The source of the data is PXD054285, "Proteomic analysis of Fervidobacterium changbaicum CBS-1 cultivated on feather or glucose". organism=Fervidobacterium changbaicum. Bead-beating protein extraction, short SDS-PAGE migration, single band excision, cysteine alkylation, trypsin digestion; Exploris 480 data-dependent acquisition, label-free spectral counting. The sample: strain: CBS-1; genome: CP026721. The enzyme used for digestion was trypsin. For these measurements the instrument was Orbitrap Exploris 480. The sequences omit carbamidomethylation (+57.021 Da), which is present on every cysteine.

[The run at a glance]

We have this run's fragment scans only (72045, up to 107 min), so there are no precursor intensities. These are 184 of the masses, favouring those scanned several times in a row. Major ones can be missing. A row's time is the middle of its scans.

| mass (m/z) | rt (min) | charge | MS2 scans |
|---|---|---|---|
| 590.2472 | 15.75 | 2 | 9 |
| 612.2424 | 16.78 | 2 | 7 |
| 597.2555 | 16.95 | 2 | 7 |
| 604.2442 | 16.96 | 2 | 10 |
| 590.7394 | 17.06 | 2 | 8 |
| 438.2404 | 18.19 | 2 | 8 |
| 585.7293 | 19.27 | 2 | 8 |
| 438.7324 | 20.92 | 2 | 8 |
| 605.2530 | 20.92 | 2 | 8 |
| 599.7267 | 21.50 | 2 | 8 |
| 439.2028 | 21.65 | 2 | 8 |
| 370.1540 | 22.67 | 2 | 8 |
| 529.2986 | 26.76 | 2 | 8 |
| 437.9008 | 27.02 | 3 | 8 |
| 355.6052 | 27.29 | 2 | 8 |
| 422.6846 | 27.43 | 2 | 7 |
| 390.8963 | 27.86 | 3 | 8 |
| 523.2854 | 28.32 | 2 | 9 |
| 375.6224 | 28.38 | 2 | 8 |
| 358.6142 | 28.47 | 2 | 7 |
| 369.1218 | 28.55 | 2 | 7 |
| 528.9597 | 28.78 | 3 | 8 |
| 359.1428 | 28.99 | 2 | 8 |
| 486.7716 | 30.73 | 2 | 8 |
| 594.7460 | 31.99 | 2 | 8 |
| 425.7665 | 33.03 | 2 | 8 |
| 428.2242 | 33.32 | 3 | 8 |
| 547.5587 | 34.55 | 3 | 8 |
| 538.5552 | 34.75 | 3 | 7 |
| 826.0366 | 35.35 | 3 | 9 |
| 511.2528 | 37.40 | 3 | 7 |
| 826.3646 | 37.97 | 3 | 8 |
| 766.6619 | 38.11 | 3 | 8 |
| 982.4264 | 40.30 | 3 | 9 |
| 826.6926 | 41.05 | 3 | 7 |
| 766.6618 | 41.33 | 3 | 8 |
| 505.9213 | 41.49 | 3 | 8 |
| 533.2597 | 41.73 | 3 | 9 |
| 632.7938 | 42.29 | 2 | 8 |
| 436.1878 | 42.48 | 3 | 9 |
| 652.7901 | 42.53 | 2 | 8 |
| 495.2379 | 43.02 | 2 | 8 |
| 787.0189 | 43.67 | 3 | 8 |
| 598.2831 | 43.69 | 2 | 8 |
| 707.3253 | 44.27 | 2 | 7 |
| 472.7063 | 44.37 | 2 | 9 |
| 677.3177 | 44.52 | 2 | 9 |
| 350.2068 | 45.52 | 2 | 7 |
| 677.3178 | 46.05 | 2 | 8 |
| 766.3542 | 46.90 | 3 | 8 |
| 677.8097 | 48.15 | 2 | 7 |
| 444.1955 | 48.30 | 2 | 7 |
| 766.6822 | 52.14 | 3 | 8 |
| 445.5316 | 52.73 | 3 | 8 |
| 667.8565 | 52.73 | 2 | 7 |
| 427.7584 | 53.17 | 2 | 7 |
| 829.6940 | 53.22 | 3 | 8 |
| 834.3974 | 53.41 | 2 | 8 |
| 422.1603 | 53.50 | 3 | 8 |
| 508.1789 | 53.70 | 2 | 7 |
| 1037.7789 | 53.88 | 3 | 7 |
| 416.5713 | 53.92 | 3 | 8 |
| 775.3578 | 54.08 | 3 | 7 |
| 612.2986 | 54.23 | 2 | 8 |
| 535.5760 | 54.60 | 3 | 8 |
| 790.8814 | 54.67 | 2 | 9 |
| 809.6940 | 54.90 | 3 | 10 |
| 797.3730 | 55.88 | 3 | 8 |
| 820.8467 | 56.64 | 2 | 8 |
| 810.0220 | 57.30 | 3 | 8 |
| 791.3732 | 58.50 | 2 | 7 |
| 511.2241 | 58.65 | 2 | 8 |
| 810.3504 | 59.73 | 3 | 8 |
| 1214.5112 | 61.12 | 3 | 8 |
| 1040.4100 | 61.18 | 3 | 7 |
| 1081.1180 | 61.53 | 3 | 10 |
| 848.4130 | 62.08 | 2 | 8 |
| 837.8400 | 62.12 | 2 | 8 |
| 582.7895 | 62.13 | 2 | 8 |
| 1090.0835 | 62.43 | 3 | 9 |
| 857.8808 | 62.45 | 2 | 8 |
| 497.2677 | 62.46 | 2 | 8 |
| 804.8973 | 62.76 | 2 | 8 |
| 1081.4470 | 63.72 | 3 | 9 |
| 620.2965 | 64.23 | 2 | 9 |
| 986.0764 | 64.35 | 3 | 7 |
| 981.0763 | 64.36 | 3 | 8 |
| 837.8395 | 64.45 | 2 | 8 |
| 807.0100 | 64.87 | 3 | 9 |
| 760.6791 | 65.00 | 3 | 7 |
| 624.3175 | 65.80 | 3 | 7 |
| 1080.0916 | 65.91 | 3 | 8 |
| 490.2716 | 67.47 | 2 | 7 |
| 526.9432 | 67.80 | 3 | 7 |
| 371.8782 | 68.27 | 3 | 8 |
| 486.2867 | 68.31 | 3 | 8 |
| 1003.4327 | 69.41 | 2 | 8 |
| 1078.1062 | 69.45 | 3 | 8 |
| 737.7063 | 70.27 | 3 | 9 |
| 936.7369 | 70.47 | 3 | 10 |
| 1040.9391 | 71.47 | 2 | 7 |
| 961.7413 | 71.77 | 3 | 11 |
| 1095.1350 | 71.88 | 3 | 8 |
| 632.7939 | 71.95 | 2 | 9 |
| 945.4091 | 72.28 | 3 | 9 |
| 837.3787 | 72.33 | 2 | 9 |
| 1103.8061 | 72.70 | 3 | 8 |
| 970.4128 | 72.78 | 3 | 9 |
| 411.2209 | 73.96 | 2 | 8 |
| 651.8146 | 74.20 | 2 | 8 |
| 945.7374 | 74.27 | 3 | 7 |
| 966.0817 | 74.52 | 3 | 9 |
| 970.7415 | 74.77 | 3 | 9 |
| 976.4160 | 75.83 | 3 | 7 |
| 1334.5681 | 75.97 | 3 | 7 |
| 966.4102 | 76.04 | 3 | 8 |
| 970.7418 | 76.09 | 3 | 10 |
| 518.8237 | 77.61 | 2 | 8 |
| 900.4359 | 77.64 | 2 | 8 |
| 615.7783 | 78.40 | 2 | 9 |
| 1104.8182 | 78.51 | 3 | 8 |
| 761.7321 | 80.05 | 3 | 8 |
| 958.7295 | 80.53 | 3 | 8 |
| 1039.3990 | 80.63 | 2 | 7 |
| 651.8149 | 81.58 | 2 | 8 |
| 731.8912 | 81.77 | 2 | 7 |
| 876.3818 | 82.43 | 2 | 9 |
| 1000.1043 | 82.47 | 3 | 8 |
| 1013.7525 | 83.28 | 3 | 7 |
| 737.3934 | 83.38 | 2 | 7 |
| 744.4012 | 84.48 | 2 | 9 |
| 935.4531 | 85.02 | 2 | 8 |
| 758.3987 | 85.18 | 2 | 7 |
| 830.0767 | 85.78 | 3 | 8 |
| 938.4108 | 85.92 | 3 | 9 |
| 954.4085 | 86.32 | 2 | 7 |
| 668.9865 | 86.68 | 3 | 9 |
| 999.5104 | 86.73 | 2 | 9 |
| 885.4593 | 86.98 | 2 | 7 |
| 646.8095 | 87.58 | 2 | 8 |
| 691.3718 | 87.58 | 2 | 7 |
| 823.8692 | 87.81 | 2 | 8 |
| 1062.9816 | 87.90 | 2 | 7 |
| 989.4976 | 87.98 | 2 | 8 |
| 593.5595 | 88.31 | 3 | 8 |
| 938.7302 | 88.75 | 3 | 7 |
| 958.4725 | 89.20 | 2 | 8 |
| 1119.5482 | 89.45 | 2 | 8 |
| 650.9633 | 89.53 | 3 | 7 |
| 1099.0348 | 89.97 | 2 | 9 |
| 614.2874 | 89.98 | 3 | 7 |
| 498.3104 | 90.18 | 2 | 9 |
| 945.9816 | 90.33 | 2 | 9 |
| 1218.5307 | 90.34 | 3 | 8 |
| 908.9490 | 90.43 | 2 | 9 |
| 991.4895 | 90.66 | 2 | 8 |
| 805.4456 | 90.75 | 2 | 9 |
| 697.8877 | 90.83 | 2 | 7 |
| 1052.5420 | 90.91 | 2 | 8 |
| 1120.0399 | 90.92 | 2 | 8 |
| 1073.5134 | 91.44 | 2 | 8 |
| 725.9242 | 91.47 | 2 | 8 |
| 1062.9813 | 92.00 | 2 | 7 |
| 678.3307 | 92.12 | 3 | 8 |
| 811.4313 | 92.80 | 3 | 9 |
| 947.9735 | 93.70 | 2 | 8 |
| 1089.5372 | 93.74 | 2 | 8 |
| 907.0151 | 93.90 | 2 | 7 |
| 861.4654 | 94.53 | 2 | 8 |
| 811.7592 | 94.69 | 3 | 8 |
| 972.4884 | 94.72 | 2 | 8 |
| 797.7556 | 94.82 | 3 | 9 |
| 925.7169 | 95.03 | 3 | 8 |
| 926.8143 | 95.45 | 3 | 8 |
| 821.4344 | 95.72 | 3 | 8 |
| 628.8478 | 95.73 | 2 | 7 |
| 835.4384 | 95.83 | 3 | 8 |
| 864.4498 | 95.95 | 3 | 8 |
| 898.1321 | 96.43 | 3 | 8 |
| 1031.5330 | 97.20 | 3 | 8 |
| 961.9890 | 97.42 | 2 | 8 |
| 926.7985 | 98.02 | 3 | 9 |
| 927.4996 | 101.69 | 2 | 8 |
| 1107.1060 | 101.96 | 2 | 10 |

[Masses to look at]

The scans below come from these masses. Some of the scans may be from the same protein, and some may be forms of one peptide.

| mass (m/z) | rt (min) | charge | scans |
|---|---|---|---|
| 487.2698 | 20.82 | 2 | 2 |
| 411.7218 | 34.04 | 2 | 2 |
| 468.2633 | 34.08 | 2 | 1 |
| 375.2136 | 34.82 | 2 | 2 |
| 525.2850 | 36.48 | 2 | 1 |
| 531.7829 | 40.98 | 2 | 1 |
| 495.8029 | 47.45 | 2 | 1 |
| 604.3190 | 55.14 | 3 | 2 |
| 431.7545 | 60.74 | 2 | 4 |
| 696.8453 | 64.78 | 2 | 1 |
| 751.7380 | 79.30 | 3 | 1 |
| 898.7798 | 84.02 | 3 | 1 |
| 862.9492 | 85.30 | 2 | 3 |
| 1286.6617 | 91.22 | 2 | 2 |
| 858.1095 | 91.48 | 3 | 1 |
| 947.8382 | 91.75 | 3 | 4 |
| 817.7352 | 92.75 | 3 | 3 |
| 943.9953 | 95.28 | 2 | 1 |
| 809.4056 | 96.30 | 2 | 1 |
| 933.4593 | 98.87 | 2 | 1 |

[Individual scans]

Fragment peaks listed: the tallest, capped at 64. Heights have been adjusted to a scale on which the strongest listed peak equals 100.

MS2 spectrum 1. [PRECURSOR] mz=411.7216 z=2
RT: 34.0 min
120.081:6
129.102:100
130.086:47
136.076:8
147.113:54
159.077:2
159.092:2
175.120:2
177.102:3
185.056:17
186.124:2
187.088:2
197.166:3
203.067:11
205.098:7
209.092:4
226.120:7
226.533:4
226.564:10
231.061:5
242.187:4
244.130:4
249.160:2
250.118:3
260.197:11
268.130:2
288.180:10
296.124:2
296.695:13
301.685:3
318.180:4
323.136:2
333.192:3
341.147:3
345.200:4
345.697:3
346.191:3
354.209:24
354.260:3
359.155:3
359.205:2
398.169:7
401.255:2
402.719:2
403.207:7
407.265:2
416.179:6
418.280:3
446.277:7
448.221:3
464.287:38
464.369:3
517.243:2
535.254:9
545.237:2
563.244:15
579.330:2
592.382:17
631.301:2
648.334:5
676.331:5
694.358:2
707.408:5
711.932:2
Putative IDs:
1) DDKGFLK, probability 0.99
Protein: M42 family peptidase (CBS1_07220, A0AAE5XCM4)
Interpreted peaks: 147.113 y_1 +K, 260.197 y_2 +L, 407.265 y_3 +F, 464.287 y_4 +G, 592.382 y_5 +K, 296.695 y_5++, 707.408 y_6 +D, 354.209 y_6++, 231.061 b_2 +DD, 359.155 b_3 +K, 416.179 b_4 +G, 563.244 b_5 +F, 676.331 b_6 +L, 129.102 y_1-H2O, 130.086 y_1-NH3, 242.187 y_2-H2O, 446.277 y_4-H2O, 288.180 y_5-NH3++, 345.200 y_6-H2O++, 345.697 y_6-NH3++, 341.147 b_3-H2O, 398.169 b_4-H2O, 545.237 b_5-H2O, 203.067 a_2, 535.254 a_5, 648.334 a_6, 402.719 precursor-H2O++, 403.207 precursor-NH3++, 177.102 internal GF-CO, 186.124 internal KG, 205.098 internal GF, 244.130 internal DK, 318.180 internal GFL, 333.192 internal KGF, 448.221 internal DKGF, 120.081 immonium F

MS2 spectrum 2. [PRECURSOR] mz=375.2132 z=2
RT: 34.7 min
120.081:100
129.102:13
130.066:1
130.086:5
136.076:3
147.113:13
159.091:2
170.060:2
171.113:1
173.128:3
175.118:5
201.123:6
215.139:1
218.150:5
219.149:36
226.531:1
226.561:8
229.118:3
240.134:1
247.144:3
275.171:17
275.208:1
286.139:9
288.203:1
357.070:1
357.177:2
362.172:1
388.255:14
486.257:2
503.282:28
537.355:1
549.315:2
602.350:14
Putative IDs:
1) FVDIGAK, probability 0.99
Protein: M42 family peptidase (CBS1_07220, A0AAE5XCM4)
Interpreted peaks: 147.113 y_1 +K, 218.150 y_2 +A, 275.171 y_3 +G, 388.255 y_4 +I, 503.282 y_5 +D, 602.350 y_6 +V, 247.144 b_2 +FV, 362.172 b_3 +D, 129.102 y_1-H2O, 130.086 y_1-NH3, 201.123 y_2-NH3, 486.257 y_5-NH3, 219.149 a_2, 171.113 internal IG, 229.118 internal DI, 286.139 internal DIG, 357.177 internal DIGA, 120.081 immonium F

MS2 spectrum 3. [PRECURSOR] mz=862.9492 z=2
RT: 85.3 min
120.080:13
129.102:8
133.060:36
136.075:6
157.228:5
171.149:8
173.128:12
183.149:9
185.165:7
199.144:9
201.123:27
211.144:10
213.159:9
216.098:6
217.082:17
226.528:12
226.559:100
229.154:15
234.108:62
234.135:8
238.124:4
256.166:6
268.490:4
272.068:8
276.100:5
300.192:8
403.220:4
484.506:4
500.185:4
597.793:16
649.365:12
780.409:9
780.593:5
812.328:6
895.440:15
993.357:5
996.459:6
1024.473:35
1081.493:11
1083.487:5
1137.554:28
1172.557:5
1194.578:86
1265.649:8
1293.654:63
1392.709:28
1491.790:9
Putative IDs:
1) VLLDAHMDEIGVVVTN, probability 0.99
Protein: M42 family peptidase (CBS1_07220, A0AAE5XCM4)
Interpreted peaks: 133.060 y_1 +N, 234.108 y_2 +T, 213.159 b_2 +VL, 649.365 b_6, 780.409 b_7 +M, 895.440 b_8 +D, 1024.473 b_9 +E, 1137.554 b_10 +I, 1194.578 b_11 +G, 597.793 b_11++, 1293.654 b_12 +V, 1392.709 b_13 +V, 1491.790 b_14 +V, 216.098 y_2-H2O, 217.082 y_2-NH3, 185.165 a_2, 1265.649 a_12, 171.149 internal VV-CO, 173.128 internal VT-CO, 199.144 internal VV, 201.123 internal VT, 256.166 internal GVV, 300.192 internal VVT

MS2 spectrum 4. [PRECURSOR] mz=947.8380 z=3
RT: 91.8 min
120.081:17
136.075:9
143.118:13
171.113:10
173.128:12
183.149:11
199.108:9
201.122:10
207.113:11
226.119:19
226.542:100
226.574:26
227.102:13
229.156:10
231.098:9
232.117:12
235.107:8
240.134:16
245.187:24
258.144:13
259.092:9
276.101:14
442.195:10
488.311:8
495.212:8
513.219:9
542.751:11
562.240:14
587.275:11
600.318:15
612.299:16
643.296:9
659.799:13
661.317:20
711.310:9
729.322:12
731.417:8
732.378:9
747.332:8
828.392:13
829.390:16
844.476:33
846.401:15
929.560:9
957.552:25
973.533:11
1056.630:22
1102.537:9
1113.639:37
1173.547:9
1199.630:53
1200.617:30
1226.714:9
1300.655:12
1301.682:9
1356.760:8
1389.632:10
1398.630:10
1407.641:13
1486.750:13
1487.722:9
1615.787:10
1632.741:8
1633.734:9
Putative IDs:
1) LRFGDVVGIVGIEGETPEELQTNIQK, probability 0.90
Protein: M42 family peptidase (CBS1_07220, A0AAE5XCM4)
Interpreted peaks: 731.417 y_6, 973.533 y_8 +EL, 1199.630 y_10 +PE, 600.318 y_10++, 1300.655 y_11 +T, 1486.750 y_13 +GE, 1615.787 y_14 +E, 844.476 b_8, 957.552 b_9 +I, 1056.630 b_10 +V, 1113.639 b_11 +G, 1226.714 b_12 +I, 258.144 y_2-NH3, 929.560 a_9, 120.081 immonium F

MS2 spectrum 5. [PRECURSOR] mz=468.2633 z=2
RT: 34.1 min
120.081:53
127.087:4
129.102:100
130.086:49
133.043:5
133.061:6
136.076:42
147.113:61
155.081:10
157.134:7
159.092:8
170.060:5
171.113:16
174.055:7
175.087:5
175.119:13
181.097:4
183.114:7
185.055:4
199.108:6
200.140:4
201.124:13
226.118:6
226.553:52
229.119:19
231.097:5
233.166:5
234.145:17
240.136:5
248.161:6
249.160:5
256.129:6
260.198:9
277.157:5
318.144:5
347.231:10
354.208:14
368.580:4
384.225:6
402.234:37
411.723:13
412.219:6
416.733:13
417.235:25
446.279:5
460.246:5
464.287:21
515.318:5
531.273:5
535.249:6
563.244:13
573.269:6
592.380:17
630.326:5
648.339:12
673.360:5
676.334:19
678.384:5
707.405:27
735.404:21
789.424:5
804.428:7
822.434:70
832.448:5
Against scan 1, this peptide measures about 113.08 Da heavier. Recurring here: scan 1's y_1, y_2, y_4, y_5, y_6 and y_6++. Moved by the same mass: that scan's b_5 to 676.334 (b_6 here), b_6 to 789.424 (b_7 here).
Putative IDs:
1) IDDKGFLK, probability 0.99
Protein: M42 family peptidase (CBS1_07220, A0AAE5XCM4)
Interpreted peaks: 147.113 y_1 +K, 260.198 y_2 +L, 464.287 y_4 +GF, 592.380 y_5 +K, 707.405 y_6 +D, 354.208 y_6++, 822.434 y_7 +D, 411.723 y_7++, 229.119 b_2 +ID, 676.334 b_6, 789.424 b_7 +L, 129.102 y_1-H2O, 130.086 y_1-NH3, 446.279 y_4-H2O, 804.428 y_7-H2O, 256.129 b_5-H2O++, 201.124 a_2, 648.339 a_6, 120.081 immonium F

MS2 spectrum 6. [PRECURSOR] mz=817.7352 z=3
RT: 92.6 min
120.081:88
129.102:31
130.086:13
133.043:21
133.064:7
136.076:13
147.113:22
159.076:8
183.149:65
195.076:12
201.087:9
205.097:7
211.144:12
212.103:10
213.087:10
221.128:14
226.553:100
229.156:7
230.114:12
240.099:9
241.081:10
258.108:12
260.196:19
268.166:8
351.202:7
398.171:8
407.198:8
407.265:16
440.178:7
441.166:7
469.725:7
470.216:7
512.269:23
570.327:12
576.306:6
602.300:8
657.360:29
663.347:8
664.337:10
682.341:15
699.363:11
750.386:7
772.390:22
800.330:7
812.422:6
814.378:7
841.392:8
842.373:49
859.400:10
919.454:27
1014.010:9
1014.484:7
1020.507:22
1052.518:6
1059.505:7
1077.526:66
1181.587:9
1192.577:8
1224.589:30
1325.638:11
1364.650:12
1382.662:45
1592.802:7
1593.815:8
Putative IDs:
1) QEAEKLCPIGTFGTFDSYFIK, probability 0.99
Protein: M42 family peptidase (CBS1_07220, A0AAE5XCM4)
Interpreted peaks: 147.113 y_1 +K, 260.196 y_2 +I, 407.265 y_3 +F, 570.327 y_4 +Y, 657.360 y_5 +S, 772.390 y_6 +D, 919.454 y_7 +F, 1020.507 y_8 +T, 1077.526 y_9 +G, 1224.589 y_10 +F, 1325.638 y_11 +T, 1382.662 y_12 +G, 1592.802 y_14 +PI, 258.108 b_2 +QE, 699.363 b_6, 859.400 b_7 +C, 129.102 y_1-H2O, 130.086 y_1-NH3, 1059.505 y_9-H2O, 1364.650 y_12-H2O, 240.099 b_2-H2O, 241.081 b_2-NH3, 440.178 b_4-H2O, 441.166 b_4-NH3, 682.341 b_6-NH3, 841.392 b_7-H2O, 842.373 b_7-NH3, 469.725 b_8-H2O++, 470.216 b_8-NH3++, 1052.518 b_9-NH3, 230.114 a_2, 159.076 internal GT, 183.149 internal PI-CO, 201.087 internal EA, 205.097 internal FG, 211.144 internal PI, 268.166 internal PIG, 398.171 internal SYF, 120.081 immonium F, 133.043 immonium C(cam), 136.076 immonium Y, 1593.815 y_14 isotope

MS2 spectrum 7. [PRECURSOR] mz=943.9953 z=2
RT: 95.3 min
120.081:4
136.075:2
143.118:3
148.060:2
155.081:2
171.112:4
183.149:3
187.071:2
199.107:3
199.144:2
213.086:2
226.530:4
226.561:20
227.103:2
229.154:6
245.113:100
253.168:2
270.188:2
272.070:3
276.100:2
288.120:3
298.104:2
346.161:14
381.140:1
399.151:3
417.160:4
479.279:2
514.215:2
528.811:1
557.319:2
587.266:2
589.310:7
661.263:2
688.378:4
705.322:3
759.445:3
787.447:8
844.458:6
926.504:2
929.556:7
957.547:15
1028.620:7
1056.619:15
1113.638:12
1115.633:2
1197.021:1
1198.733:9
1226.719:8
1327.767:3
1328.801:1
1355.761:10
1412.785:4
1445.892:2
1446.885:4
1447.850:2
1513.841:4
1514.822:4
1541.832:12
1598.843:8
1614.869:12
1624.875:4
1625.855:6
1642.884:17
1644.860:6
Relative to scan 4, the neutral mass is about 954.52 Da lighter. Recurring here: scan 4's b_8, b_9, b_10, b_11 and b_12. Shifted by that mass: that scan's y_10 to 245.113 (y_2 here), y_14 to 661.263 (y_6 here).
Putative IDs:
1) LRFGDVVGIVGIEGETPE, probability 0.99
Protein: M42 family peptidase (CBS1_07220, A0AAE5XCM4)
Interpreted peaks: 148.060 y_1 +E, 245.113 y_2 +P, 346.161 y_3 +T, 661.263 y_6 +EGE, 270.188 b_2 +LR, 589.310 b_5 +FGD, 688.378 b_6 +V, 787.447 b_7 +V, 844.458 b_8 +G, 957.547 b_9 +I, 479.279 b_9++, 1056.619 b_10 +V, 528.811 b_10++, 1113.638 b_11 +G, 557.319 b_11++, 1226.719 b_12 +I, 1355.761 b_13 +E, 1412.785 b_14 +G, 1541.832 b_15 +E, 1642.884 b_16 +T, 227.103 y_2-H2O, 514.215 y_5-H2O, 253.168 b_2-NH3, 1624.875 b_16-H2O, 1625.855 b_16-NH3, 759.445 a_7, 929.556 a_9, 1028.620 a_10, 1198.733 a_12, 1327.767 a_13, 1513.841 a_15, 143.118 internal GI-CO, 171.112 internal GI, 187.071 internal EG, 199.107 internal TP, 199.144 internal VV, 288.120 internal GET, 417.160 internal EGET, 120.081 immonium F

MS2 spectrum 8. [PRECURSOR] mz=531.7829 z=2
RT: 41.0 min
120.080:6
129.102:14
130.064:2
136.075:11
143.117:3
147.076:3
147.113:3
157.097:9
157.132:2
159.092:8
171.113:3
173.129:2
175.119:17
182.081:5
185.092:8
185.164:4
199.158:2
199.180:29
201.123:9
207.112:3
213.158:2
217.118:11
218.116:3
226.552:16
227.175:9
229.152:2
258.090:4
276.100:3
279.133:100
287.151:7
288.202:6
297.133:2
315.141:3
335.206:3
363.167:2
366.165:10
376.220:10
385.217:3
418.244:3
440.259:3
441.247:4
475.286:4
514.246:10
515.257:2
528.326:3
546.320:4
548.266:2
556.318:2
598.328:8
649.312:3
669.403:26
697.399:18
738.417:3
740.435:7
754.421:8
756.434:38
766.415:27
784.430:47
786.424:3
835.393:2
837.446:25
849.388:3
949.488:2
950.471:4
Putative IDs:
1) IDRVGGVSPY, probability 0.99
Protein: M42 family peptidase (CBS1_07220, A0AAE5XCM4)
Interpreted peaks: 182.081 y_1 +Y, 279.133 y_2 +P, 366.165 y_3 +S, 385.217 b_3 +IDR, 598.328 b_6 +VGG, 697.399 b_7 +V, 784.430 b_8 +S, 441.247 b_9++ +P, 766.415 b_8-H2O, 201.123 a_2, 669.403 a_7, 756.434 a_8, 129.102 internal VG-CO, 157.097 internal VG, 185.092 internal SP, 136.075 immonium Y

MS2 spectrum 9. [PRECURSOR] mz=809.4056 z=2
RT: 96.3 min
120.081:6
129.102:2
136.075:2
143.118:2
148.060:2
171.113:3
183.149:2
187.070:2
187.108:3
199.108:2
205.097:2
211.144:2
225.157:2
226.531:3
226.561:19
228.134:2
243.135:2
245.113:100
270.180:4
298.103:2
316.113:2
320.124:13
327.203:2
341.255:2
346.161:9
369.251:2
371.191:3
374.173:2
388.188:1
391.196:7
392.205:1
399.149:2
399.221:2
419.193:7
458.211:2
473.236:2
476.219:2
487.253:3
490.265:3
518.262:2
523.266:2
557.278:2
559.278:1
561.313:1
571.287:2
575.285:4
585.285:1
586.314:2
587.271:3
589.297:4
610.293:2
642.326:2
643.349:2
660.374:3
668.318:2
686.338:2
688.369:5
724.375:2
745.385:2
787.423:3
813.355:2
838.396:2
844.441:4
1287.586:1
Relative to scan 7, this peptide measures about 269.18 Da lighter. Recurring here: scan 7's y_1, y_2 and y_3. Shifted by that mass: that scan's b_5 to 320.124 (b_3 here), b_6 to 419.193 (b_4 here), b_7 to 518.262 (b_5 here), b_8 to 575.285 (b_6 here), b_9 to 688.369 (b_7 here).
Putative IDs:
1) FGDVVGIVGIEGETPE, probability 0.99
Protein: M42 family peptidase (CBS1_07220, A0AAE5XCM4)
Interpreted peaks: 148.060 y_1 +E, 245.113 y_2 +P, 346.161 y_3 +T, 205.097 b_2 +FG, 320.124 b_3 +D, 419.193 b_4 +V, 518.262 b_5 +V, 575.285 b_6 +G, 688.369 b_7 +I, 813.355 y_8-H2O, 557.278 b_6-H2O, 391.196 a_4, 490.265 a_5, 660.374 a_7, 143.118 internal GI-CO, 171.113 internal GI, 187.070 internal EG, 199.108 internal TP, 243.135 internal IE, 270.180 internal VGI, 298.103 internal EGE-H2O, 316.113 internal EGE, 327.203 internal GIVG, 369.251 internal VVGI, 371.191 internal GDVV, 399.221 internal VGIE, 120.081 immonium F

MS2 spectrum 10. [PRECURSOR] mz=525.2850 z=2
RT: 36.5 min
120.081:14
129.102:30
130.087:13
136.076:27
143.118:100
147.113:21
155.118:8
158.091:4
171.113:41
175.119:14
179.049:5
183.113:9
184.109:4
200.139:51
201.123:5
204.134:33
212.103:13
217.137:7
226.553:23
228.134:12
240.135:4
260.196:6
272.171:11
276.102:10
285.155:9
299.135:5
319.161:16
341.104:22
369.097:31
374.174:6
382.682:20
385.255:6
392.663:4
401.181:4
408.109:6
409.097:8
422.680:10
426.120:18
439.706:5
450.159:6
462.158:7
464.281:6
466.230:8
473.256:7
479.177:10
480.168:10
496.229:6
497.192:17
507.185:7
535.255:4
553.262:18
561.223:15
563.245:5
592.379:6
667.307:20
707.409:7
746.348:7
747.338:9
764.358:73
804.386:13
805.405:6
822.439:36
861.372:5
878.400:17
Against scan 5, this peptide measures about 114.04 Da heavier. Shared peaks include scan 5's y_1, y_2, y_4, y_5, y_6 and y_7.
Putative IDs:
1) NIDDKGFLK, probability 0.90
Protein: M42 family peptidase (CBS1_07220, A0AAE5XCM4)
Interpreted peaks: 147.113 y_1 +K, 260.196 y_2 +L, 464.281 y_4 +GF, 592.379 y_5 +K, 707.409 y_6 +D, 822.439 y_7 +D, 228.134 b_2 +NI, 129.102 y_1-H2O, 130.087 y_1-NH3, 805.405 y_7-NH3, 200.139 a_2, 120.081 immonium F

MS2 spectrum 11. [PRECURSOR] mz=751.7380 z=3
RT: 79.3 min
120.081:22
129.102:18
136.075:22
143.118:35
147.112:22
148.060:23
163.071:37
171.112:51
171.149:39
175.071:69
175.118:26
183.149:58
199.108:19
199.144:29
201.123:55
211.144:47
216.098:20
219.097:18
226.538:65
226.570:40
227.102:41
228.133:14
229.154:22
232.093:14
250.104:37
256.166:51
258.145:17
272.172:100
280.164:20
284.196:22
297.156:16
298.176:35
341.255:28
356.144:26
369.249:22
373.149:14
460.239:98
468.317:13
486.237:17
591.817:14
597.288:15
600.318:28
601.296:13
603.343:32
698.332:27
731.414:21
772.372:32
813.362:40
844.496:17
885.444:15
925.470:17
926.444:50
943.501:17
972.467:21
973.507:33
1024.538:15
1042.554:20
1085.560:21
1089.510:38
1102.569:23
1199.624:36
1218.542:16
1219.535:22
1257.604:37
Relative to scan 4, the neutral mass is about 588.30 Da lighter. Shared peaks include scan 4's y_6, y_10 and y_10++. Moved by the same mass: that scan's b_9 to 369.249 (b_4 here).
Putative IDs:
1) VVGIVGIEGETPEELQTNIQK, probability 0.99
Protein: M42 family peptidase (CBS1_07220, A0AAE5XCM4)
Interpreted peaks: 147.112 y_1 +K, 603.343 y_5, 731.414 y_6 +Q, 844.496 y_7 +L, 1102.569 y_9 +EE, 1199.624 y_10 +P, 600.318 y_10++, 199.144 b_2 +VV, 256.166 b_3 +G, 369.249 b_4 +I, 468.317 b_5 +V, 129.102 y_1-H2O, 258.145 y_2-NH3, 1085.560 y_9-NH3, 171.149 a_2, 341.255 a_4

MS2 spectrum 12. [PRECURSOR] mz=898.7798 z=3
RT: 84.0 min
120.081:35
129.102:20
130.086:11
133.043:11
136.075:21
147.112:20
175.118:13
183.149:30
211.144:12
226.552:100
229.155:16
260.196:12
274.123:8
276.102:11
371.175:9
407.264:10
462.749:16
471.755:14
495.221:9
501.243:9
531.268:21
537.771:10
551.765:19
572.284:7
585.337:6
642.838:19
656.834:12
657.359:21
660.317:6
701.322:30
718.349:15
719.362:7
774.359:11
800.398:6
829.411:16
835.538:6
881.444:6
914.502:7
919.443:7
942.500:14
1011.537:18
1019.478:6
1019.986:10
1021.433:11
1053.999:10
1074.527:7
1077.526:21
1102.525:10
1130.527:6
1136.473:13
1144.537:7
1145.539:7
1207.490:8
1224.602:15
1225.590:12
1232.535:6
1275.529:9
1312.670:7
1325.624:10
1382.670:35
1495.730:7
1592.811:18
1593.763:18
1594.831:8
Compared with scan 6, this peptide measures about 243.13 Da heavier. Recurring here: that scan's y_3, y_5, y_7, y_9, y_10, y_11, y_12 and y_14. Moved by the same mass: scan 6's b_2 to 501.243 (b_4 here), b_6 to 942.500 (b_8 here), b_7 to 1102.525 (b_9 here).
Putative IDs:
1) SRQEAEKLCPIGTFGTFDSYFIK, probability 0.99
Protein: M42 family peptidase (CBS1_07220, A0AAE5XCM4)
Interpreted peaks: 147.112 y_1 +K, 260.196 y_2 +I, 407.264 y_3 +F, 657.359 y_5 +SY, 919.443 y_7 +FD, 1077.526 y_9 +GT, 1224.602 y_10 +F, 1325.624 y_11 +T, 1382.670 y_12 +G, 1495.730 y_13 +I, 1592.811 y_14 +P, 501.243 b_4, 572.284 b_5 +A, 701.322 b_6 +E, 829.411 b_7 +K, 942.500 b_8 +L, 471.755 b_8++, 1102.525 b_9 +C, 551.765 b_9++, 1312.670 b_11 +PI, 656.834 b_11++, 1019.478 b_18++, 1144.537 b_20++ +SY, 129.102 y_1-H2O, 130.086 y_1-NH3, 462.749 b_8-H2O++, 800.398 b_14-H2O++, 1053.999 b_19-H2O++, 914.502 a_8, 1074.527 a_9, 183.149 internal PI-CO, 211.144 internal PI, 274.123 internal LC, 371.175 internal LCP, 120.081 immonium F, 133.043 immonium C(cam), 136.075 immonium Y, 1019.986 b_18++ isotope

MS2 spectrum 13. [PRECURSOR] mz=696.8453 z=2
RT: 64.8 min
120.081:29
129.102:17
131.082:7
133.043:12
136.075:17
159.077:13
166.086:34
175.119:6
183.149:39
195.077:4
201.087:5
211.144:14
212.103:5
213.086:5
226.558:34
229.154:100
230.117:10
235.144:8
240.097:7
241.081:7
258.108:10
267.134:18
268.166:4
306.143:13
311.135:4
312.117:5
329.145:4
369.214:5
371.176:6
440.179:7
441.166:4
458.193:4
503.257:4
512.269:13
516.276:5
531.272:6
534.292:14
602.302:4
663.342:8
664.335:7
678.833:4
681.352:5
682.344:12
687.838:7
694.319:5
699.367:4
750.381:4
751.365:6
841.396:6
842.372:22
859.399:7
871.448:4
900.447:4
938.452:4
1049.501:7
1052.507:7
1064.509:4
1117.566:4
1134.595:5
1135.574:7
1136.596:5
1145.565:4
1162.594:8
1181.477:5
Against scan 6, the neutral mass is about 1058.51 Da lighter. Shared peaks include that scan's b_2, b_6 and b_7. Moved by the same mass: scan 6's y_10 to 166.086 (y_1 here), y_11 to 267.134 (y_2 here), y_14 to 534.292 (y_5 here).
Putative IDs:
1) QEAEKLCPIGTF, probability 0.99
Protein: M42 family peptidase (CBS1_07220, A0AAE5XCM4)
Interpreted peaks: 166.086 y_1 +F, 267.134 y_2 +T, 534.292 y_5 +PIG, 694.319 y_6 +C, 1135.574 y_10, 258.108 b_2 +QE, 329.145 b_3 +A, 458.193 b_4 +E, 699.367 b_6 +KL, 859.399 b_7 +C, 306.143 y_3-H2O, 516.276 y_5-H2O, 1117.566 y_10-H2O, 240.097 b_2-H2O, 241.081 b_2-NH3, 311.135 b_3-H2O, 312.117 b_3-NH3, 440.179 b_4-H2O, 441.166 b_4-NH3, 681.352 b_6-H2O, 682.344 b_6-NH3, 841.396 b_7-H2O, 842.372 b_7-NH3, 1052.507 b_9-NH3, 230.117 a_2, 687.838 precursor-H2O++, 268.166 internal PIG, 369.214 internal PIGT, 371.176 internal LCP, 120.081 immonium F, 133.043 immonium C(cam)

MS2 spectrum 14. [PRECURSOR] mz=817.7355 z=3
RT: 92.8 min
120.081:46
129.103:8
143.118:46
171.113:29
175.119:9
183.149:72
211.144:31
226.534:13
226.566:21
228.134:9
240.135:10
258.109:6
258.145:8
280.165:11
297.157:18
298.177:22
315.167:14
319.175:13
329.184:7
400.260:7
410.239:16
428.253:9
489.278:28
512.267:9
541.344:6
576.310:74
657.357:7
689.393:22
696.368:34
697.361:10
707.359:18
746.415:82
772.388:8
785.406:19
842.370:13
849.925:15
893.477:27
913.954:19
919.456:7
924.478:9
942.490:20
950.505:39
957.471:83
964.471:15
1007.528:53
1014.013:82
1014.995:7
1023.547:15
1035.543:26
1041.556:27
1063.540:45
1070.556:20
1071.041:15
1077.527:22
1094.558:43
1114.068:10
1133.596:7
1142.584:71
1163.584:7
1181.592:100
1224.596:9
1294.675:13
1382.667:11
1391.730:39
Same precursor as scan 6 and at about the same time. Recurring here: that scan's b_2, y_5, y_6, y_7, y_9, y_10 and y_12.
Putative IDs:
1) QEAEKLCPIGTFGTFDSYFIK, probability 0.90
Protein: M42 family peptidase (CBS1_07220, A0AAE5XCM4)
Interpreted peaks: 657.357 y_5, 329.184 y_5++, 772.388 y_6 +D, 919.456 y_7 +F, 1077.527 y_9 +GT, 1224.596 y_10 +F, 1382.667 y_12 +GT, 258.109 b_2 +QE, 129.103 y_1-H2O, 842.370 b_7-NH3, 120.081 immonium F

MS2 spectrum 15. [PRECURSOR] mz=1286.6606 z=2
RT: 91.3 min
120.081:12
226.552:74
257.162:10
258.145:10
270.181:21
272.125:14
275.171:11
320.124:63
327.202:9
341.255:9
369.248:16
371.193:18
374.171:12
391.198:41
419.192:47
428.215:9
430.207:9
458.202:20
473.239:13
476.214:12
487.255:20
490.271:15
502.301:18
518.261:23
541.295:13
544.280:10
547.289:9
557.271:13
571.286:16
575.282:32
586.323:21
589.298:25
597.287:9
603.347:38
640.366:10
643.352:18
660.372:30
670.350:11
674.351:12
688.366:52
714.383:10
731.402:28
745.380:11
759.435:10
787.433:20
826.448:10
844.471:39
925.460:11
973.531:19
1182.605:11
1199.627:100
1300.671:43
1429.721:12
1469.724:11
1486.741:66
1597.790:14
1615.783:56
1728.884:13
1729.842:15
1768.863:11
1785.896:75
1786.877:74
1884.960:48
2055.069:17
Compared with scan 4, the neutral mass is about 269.19 Da lighter. Recurring here: scan 4's y_6, y_8, y_10, y_11, y_13 and y_14. Moved by the same mass: that scan's b_8 to 575.282 (b_6 here), b_9 to 688.366 (b_7 here), b_10 to 787.433 (b_8 here).
Putative IDs:
1) FGDVVGIVGIEGETPEELQTNIQK, probability 0.99
Protein: M42 family peptidase (CBS1_07220, A0AAE5XCM4)
Interpreted peaks: 275.171 y_2 +QK, 502.301 y_4 +NI, 603.347 y_5 +T, 731.402 y_6 +Q, 973.531 y_8 +EL, 1199.627 y_10 +PE, 1300.671 y_11 +T, 1429.721 y_12 +E, 1486.741 y_13 +G, 1615.783 y_14 +E, 1728.884 y_15 +I, 1785.896 y_16 +G, 1884.960 y_17 +V, 2055.069 y_19 +GI, 320.124 b_3 +FGD, 419.192 b_4 +V, 518.261 b_5 +V, 575.282 b_6 +G, 688.366 b_7 +I, 787.433 b_8 +V, 257.162 y_2-H2O, 258.145 y_2-NH3, 586.323 y_5-NH3, 714.383 y_6-NH3, 1182.605 y_10-NH3, 1469.724 y_13-NH3, 1768.863 y_16-NH3, 557.271 b_6-H2O, 670.350 b_7-H2O, 826.448 b_9-H2O, 391.198 a_4, 547.289 a_6, 660.372 a_7, 759.435 a_8, 270.181 internal VGI, 272.125 internal GDV, 327.202 internal GIVG, 369.248 internal VVGI, 371.193 internal ELQ, 597.287 internal PEELQ, 120.081 immonium F

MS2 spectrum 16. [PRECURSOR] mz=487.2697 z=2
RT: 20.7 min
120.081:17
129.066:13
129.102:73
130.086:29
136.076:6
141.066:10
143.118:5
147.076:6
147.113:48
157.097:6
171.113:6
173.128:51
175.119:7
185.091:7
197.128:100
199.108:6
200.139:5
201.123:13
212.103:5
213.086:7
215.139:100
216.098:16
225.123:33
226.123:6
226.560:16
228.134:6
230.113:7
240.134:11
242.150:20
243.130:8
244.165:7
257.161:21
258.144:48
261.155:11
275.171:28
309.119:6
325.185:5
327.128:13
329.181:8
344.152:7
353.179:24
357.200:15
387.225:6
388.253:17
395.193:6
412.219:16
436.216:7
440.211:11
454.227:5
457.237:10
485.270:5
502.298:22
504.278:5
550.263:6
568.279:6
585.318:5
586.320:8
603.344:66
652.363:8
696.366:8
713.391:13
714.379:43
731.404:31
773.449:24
Compared with scan 11, this peptide measures about 1279.67 Da lighter. Shared peaks include that scan's y_1, y_5 and y_6.
Putative IDs:
1) ELQTNIQK, probability 0.99
Protein: M42 family peptidase (CBS1_07220, A0AAE5XCM4)
Interpreted peaks: 147.113 y_1 +K, 275.171 y_2 +Q, 388.253 y_3 +I, 502.298 y_4 +N, 603.344 y_5 +T, 731.404 y_6 +Q, 129.102 y_1-H2O, 130.086 y_1-NH3, 257.161 y_2-H2O, 258.144 y_2-NH3, 485.270 y_4-NH3, 586.320 y_5-NH3, 713.391 y_6-H2O, 714.379 y_6-NH3, 357.200 y_6-H2O++, 225.123 b_2-H2O, 353.179 b_3-H2O, 454.227 b_4-H2O, 215.139 a_2, 200.139 internal NI-CO, 212.103 internal QT-H2O, 216.098 internal TN, 228.134 internal NI, 230.113 internal QT, 242.150 internal LQ, 329.181 internal TNI, 457.237 internal LQTN

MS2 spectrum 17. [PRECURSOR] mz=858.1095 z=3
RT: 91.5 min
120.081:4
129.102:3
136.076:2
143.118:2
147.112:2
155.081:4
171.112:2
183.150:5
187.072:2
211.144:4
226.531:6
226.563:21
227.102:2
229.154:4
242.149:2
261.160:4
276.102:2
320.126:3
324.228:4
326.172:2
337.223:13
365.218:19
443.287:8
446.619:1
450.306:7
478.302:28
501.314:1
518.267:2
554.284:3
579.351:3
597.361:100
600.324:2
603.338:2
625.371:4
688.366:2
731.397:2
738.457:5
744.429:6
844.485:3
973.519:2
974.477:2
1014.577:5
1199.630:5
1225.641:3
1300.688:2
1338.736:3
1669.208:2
The same neutral mass as scan 15, in a different charge state and at about the same time. Shared peaks include scan 15's b_3, b_5, b_7, y_5, y_6, y_8, y_10 and y_11.
Putative IDs:
1) FGDVVGIVGIEGETPEELQTNIQK, probability 0.90
Protein: M42 family peptidase (CBS1_07220, A0AAE5XCM4)
Interpreted peaks: 147.112 y_1 +K, 603.338 y_5, 731.397 y_6 +Q, 844.485 y_7 +L, 973.519 y_8 +E, 1199.630 y_10 +PE, 600.324 y_10++, 1300.688 y_11 +T, 320.126 b_3 +FGD, 518.267 b_5 +VV, 688.366 b_7 +GI, 129.102 y_1-H2O, 120.081 immonium F

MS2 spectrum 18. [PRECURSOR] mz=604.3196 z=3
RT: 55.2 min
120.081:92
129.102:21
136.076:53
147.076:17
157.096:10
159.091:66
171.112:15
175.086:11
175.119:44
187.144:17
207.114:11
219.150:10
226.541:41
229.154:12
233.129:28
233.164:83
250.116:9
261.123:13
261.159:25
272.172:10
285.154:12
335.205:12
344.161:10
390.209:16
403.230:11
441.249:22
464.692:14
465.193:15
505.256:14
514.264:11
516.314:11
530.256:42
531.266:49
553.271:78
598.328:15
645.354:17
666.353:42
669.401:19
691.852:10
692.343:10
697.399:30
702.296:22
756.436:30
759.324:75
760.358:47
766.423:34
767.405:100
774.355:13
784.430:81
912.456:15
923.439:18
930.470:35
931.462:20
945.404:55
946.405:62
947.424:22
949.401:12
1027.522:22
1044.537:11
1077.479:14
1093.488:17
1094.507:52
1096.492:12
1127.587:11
Compared with scan 8, this peptide measures about 748.39 Da heavier. Shared peaks include that scan's b_6, b_7, b_8 and b_9++. Shifted by that mass: scan 8's y_1 to 930.470 (y_7 here), y_2 to 1027.522 (y_8 here).
Putative IDs:
1) IDRVGGVSPYTIYQSR, probability 0.99
Protein: M42 family peptidase (CBS1_07220, A0AAE5XCM4)
Interpreted peaks: 175.119 y_1 +R, 390.209 y_3 +QS, 553.271 y_4 +Y, 666.353 y_5 +I, 767.405 y_6 +T, 930.470 y_7 +Y, 1027.522 y_8 +P, 514.264 y_8++, 598.328 b_6, 697.399 b_7 +V, 784.430 b_8 +S, 441.249 b_9++ +P, 1044.537 b_10 +Y, 912.456 y_7-H2O, 505.256 y_8-H2O++, 766.423 b_8-H2O, 1127.587 b_11-H2O, 669.401 a_7, 756.436 a_8, 136.076 immonium Y
Another precursor seems to contribute: IGNYDEIIDR (2+, m/z 604.30): 171.112 b_2, 285.154 b_3, 403.230 y_3, 516.314 y_4, 645.354 y_5, 1094.507 y_9

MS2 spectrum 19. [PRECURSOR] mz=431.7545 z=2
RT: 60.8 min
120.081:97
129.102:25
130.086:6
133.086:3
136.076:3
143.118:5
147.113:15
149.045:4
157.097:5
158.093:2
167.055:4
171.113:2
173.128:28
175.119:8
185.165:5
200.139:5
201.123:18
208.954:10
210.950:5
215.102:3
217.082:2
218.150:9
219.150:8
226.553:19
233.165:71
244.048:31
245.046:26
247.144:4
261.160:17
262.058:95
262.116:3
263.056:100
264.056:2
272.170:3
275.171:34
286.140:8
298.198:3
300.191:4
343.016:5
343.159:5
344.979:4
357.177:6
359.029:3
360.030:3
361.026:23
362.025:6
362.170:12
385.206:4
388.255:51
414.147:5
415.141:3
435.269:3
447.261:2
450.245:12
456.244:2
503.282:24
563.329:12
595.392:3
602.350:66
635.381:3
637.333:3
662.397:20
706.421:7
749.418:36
Relative to scan 2, the neutral mass is about 113.08 Da heavier. Shared peaks include that scan's y_1, y_2, y_3, y_4, y_5 and y_6.
Putative IDs:
1) LFVDIGAK, probability 0.99
Protein: M42 family peptidase (CBS1_07220, A0AAE5XCM4)
Interpreted peaks: 147.113 y_1 +K, 218.150 y_2 +A, 275.171 y_3 +G, 388.255 y_4 +I, 503.282 y_5 +D, 602.350 y_6 +V, 749.418 y_7 +F, 261.160 b_2 +LF, 129.102 y_1-H2O, 130.086 y_1-NH3, 200.139 y_2-H2O, 201.123 y_2-NH3, 233.165 a_2, 143.118 internal IG-CO, 171.113 internal IG, 215.102 internal VD, 219.150 internal FV-CO, 247.144 internal FV, 286.140 internal DIG, 357.177 internal DIGA, 362.170 internal FVD, 385.206 internal VDIG, 120.081 immonium F

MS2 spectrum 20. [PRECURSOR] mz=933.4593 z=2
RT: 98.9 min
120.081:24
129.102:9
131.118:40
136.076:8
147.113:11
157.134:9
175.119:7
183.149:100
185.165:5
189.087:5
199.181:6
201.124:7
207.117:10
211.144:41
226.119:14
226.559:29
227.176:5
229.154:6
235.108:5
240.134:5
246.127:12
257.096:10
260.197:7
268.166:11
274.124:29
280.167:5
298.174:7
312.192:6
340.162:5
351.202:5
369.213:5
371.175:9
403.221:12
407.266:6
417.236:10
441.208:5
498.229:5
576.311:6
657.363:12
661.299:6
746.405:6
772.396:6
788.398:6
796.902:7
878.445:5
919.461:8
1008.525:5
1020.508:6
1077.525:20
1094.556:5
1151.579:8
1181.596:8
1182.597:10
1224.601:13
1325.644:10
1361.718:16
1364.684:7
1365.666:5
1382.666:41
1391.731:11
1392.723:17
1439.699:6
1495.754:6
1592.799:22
Relative to scan 6, the neutral mass is about 585.28 Da lighter. Recurring here: scan 6's y_6, y_7, y_8, y_9, y_10, y_11, y_12 and y_14. Moved by the same mass: that scan's b_7 to 274.124 (b_2 here).
Putative IDs:
1) LCPIGTFGTFDSYFIK, probability 0.99
Protein: M42 family peptidase (CBS1_07220, A0AAE5XCM4)
Interpreted peaks: 147.113 y_1 +K, 260.197 y_2 +I, 407.266 y_3 +F, 657.363 y_5 +SY, 772.396 y_6 +D, 919.461 y_7 +F, 1020.508 y_8 +T, 1077.525 y_9 +G, 1224.601 y_10 +F, 1325.644 y_11 +T, 1382.666 y_12 +G, 1495.754 y_13 +I, 1592.799 y_14 +P, 796.902 y_14++, 274.124 b_2 +LC, 371.175 b_3 +P, 129.102 y_1-H2O, 788.398 y_14-NH3++, 246.127 a_2, 268.166 internal PIG, 369.213 internal PIGT, 120.081 immonium F, 136.076 immonium Y

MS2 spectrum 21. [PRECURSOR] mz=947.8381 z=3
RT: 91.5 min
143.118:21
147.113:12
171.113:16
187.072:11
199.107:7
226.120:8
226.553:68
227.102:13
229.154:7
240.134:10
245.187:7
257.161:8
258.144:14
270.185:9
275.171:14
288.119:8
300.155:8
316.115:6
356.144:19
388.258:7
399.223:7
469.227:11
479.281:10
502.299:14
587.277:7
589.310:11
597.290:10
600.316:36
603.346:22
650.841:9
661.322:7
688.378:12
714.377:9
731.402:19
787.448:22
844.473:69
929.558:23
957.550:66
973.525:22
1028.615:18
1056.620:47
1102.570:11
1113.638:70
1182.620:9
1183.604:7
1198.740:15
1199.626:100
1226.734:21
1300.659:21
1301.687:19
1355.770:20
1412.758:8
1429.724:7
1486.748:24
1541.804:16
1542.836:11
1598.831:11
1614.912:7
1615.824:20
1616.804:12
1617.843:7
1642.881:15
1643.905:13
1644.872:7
Same precursor as scan 4 and at about the same time. Recurring here: scan 4's b_11, b_12, y_6, y_8, y_10, y_10++, y_11 and y_13.
Putative IDs:
1) LRFGDVVGIVGIEGETPEELQTNIQK, probability 0.99
Protein: M42 family peptidase (CBS1_07220, A0AAE5XCM4)
Interpreted peaks: 147.113 y_1 +K, 275.171 y_2 +Q, 388.258 y_3 +I, 502.299 y_4 +N, 603.346 y_5 +T, 731.402 y_6 +Q, 973.525 y_8 +EL, 1102.570 y_9 +E, 1199.626 y_10 +P, 600.316 y_10++, 1300.659 y_11 +T, 650.841 y_11++, 1429.724 y_12 +E, 1486.748 y_13 +G, 589.310 b_5, 688.378 b_6 +V, 787.448 b_7 +V, 844.473 b_8 +G, 957.550 b_9 +I, 479.281 b_9++, 1056.620 b_10 +V, 1113.638 b_11 +G, 1226.734 b_12 +I, 1355.770 b_13 +E, 1642.881 b_16 +GET, 257.161 y_2-H2O, 258.144 y_2-NH3, 714.377 y_6-NH3, 929.558 a_9, 143.118 internal GI-CO, 171.113 internal GI, 187.072 internal EG, 199.107 internal TP, 227.102 internal PE, 288.119 internal GET, 300.155 internal GIE, 316.115 internal EGE, 356.144 internal PEE, 399.223 internal VGIE, 469.227 internal PEEL, 597.290 internal PEELQ

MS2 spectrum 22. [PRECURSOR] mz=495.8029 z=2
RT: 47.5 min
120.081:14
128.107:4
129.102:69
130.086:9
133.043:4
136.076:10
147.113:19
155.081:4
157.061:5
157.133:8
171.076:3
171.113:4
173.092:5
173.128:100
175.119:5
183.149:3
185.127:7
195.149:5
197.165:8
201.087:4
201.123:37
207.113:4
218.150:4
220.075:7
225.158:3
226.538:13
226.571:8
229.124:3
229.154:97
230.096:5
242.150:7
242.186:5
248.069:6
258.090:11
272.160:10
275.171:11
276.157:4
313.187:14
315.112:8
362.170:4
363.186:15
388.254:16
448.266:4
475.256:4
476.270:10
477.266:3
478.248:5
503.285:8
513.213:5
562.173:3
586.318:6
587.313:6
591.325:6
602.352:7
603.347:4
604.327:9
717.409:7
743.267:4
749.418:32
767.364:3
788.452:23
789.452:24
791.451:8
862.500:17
Against scan 19, the neutral mass is about 128.10 Da heavier. Recurring here: that scan's y_1, y_2, y_3, y_4, y_5, y_6 and y_7.
Putative IDs:
1) KLFVDIGAK, probability 0.99
Protein: M42 family peptidase (CBS1_07220, A0AAE5XCM4)
Interpreted peaks: 147.113 y_1 +K, 218.150 y_2 +A, 275.171 y_3 +G, 388.254 y_4 +I, 503.285 y_5 +D, 602.352 y_6 +V, 749.418 y_7 +F, 862.500 y_8 +L, 242.186 b_2 +KL, 603.347 b_5 +FVD, 129.102 y_1-H2O, 130.086 y_1-NH3, 201.123 y_2-NH3, 225.158 b_2-NH3, 586.318 b_5-NH3, 242.150 internal IGA, 362.170 internal FVD, 475.256 internal LFVD, 120.081 immonium F

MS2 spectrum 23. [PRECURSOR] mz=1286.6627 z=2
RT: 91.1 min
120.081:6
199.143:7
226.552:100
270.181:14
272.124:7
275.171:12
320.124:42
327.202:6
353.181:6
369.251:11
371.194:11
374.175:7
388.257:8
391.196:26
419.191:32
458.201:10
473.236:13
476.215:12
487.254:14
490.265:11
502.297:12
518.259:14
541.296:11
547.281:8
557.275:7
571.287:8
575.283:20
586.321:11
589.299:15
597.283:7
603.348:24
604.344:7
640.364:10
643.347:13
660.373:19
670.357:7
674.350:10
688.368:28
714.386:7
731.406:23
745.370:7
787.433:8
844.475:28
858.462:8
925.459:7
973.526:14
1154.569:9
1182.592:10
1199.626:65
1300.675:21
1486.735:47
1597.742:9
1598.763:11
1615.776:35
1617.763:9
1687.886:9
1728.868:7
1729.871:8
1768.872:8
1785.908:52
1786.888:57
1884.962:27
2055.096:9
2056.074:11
Same neutral mass as scan 17, at another charge and at about the same time. Shared peaks include that scan's b_5, b_7, y_5, y_6, y_7, y_8, y_10 and y_11.
Putative IDs:
1) FGDVVGIVGIEGETPEELQTNIQK, probability 0.99
Protein: M42 family peptidase (CBS1_07220, A0AAE5XCM4)
Interpreted peaks: 275.171 y_2 +QK, 388.257 y_3 +I, 502.297 y_4 +N, 603.348 y_5 +T, 731.406 y_6 +Q, 844.475 y_7 +L, 973.526 y_8 +E, 1199.626 y_10 +PE, 1300.675 y_11 +T, 1486.735 y_13 +GE, 1615.776 y_14 +E, 1728.868 y_15 +I, 1785.908 y_16 +G, 1884.962 y_17 +V, 320.124 b_3 +FGD, 419.191 b_4 +V, 518.259 b_5 +V, 575.283 b_6 +G, 688.368 b_7 +I, 787.433 b_8 +V, 586.321 y_5-NH3, 714.386 y_6-NH3, 1182.592 y_10-NH3, 1598.763 y_14-NH3, 1768.872 y_16-NH3, 557.275 b_6-H2O, 670.357 b_7-H2O, 391.196 a_4, 490.265 a_5, 660.373 a_7, 199.143 internal VV, 270.181 internal VGI, 272.124 internal GDV, 327.202 internal GIVG, 353.181 internal ELQ-H2O, 369.251 internal VVGI, 371.194 internal ELQ, 120.081 immonium F, 1729.871 y_15 isotope

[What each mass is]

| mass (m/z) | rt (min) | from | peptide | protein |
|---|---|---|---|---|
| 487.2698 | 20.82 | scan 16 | ELQTNIQK | M42 family peptidase (A0AAE5XCM4) |
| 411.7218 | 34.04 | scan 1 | DDKGFLK | M42 family peptidase (A0AAE5XCM4) |
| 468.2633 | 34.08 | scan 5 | IDDKGFLK | M42 family peptidase (A0AAE5XCM4) |
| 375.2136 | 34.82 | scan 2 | FVDIGAK | M42 family peptidase (A0AAE5XCM4) |
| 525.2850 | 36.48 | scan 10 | NIDDKGFLK | M42 family peptidase (A0AAE5XCM4) |
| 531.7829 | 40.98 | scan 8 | IDRVGGVSPY | M42 family peptidase (A0AAE5XCM4) |
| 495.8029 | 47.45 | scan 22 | KLFVDIGAK | M42 family peptidase (A0AAE5XCM4) |
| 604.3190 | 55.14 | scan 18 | IDRVGGVSPYTIYQSR | M42 family peptidase (A0AAE5XCM4) |
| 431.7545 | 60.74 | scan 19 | LFVDIGAK | M42 family peptidase (A0AAE5XCM4) |
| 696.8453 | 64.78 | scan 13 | QEAEKLCPIGTF | M42 family peptidase (A0AAE5XCM4) |
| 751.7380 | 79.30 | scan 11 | VVGIVGIEGETPEELQTNIQK | M42 family peptidase (A0AAE5XCM4) |
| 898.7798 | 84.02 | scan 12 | SRQEAEKLCPIGTFGTFDSYFIK | M42 family peptidase (A0AAE5XCM4) |
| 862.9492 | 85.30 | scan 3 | VLLDAHMDEIGVVVTN | M42 family peptidase (A0AAE5XCM4) |
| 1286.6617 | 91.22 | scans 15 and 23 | FGDVVGIVGIEGETPEELQTNIQK | M42 family peptidase (A0AAE5XCM4) |
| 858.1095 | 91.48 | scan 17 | FGDVVGIVGIEGETPEELQTNIQK | M42 family peptidase (A0AAE5XCM4) |
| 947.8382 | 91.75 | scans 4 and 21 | LRFGDVVGIVGIEGETPEELQTNIQK | M42 family peptidase (A0AAE5XCM4) |
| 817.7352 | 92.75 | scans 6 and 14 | QEAEKLCPIGTFGTFDSYFIK | M42 family peptidase (A0AAE5XCM4) |
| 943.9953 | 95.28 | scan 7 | LRFGDVVGIVGIEGETPE | M42 family peptidase (A0AAE5XCM4) |
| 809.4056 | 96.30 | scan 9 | FGDVVGIVGIEGETPE | M42 family peptidase (A0AAE5XCM4) |
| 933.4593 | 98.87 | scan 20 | LCPIGTFGTFDSYFIK | M42 family peptidase (A0AAE5XCM4) |

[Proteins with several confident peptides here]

- Scans 1, 2, 3, 4, 5, 6, 7, 8, 9, 10, 11, 12, 13, 14, 15, 16, 17, 18, 19, 20, 21, 22 and 23: 19 peptides of M42 family peptidase (CBS1_07220, A0AAE5XCM4). These scans cover residues 56-121 and 126-157 of its 334 residues.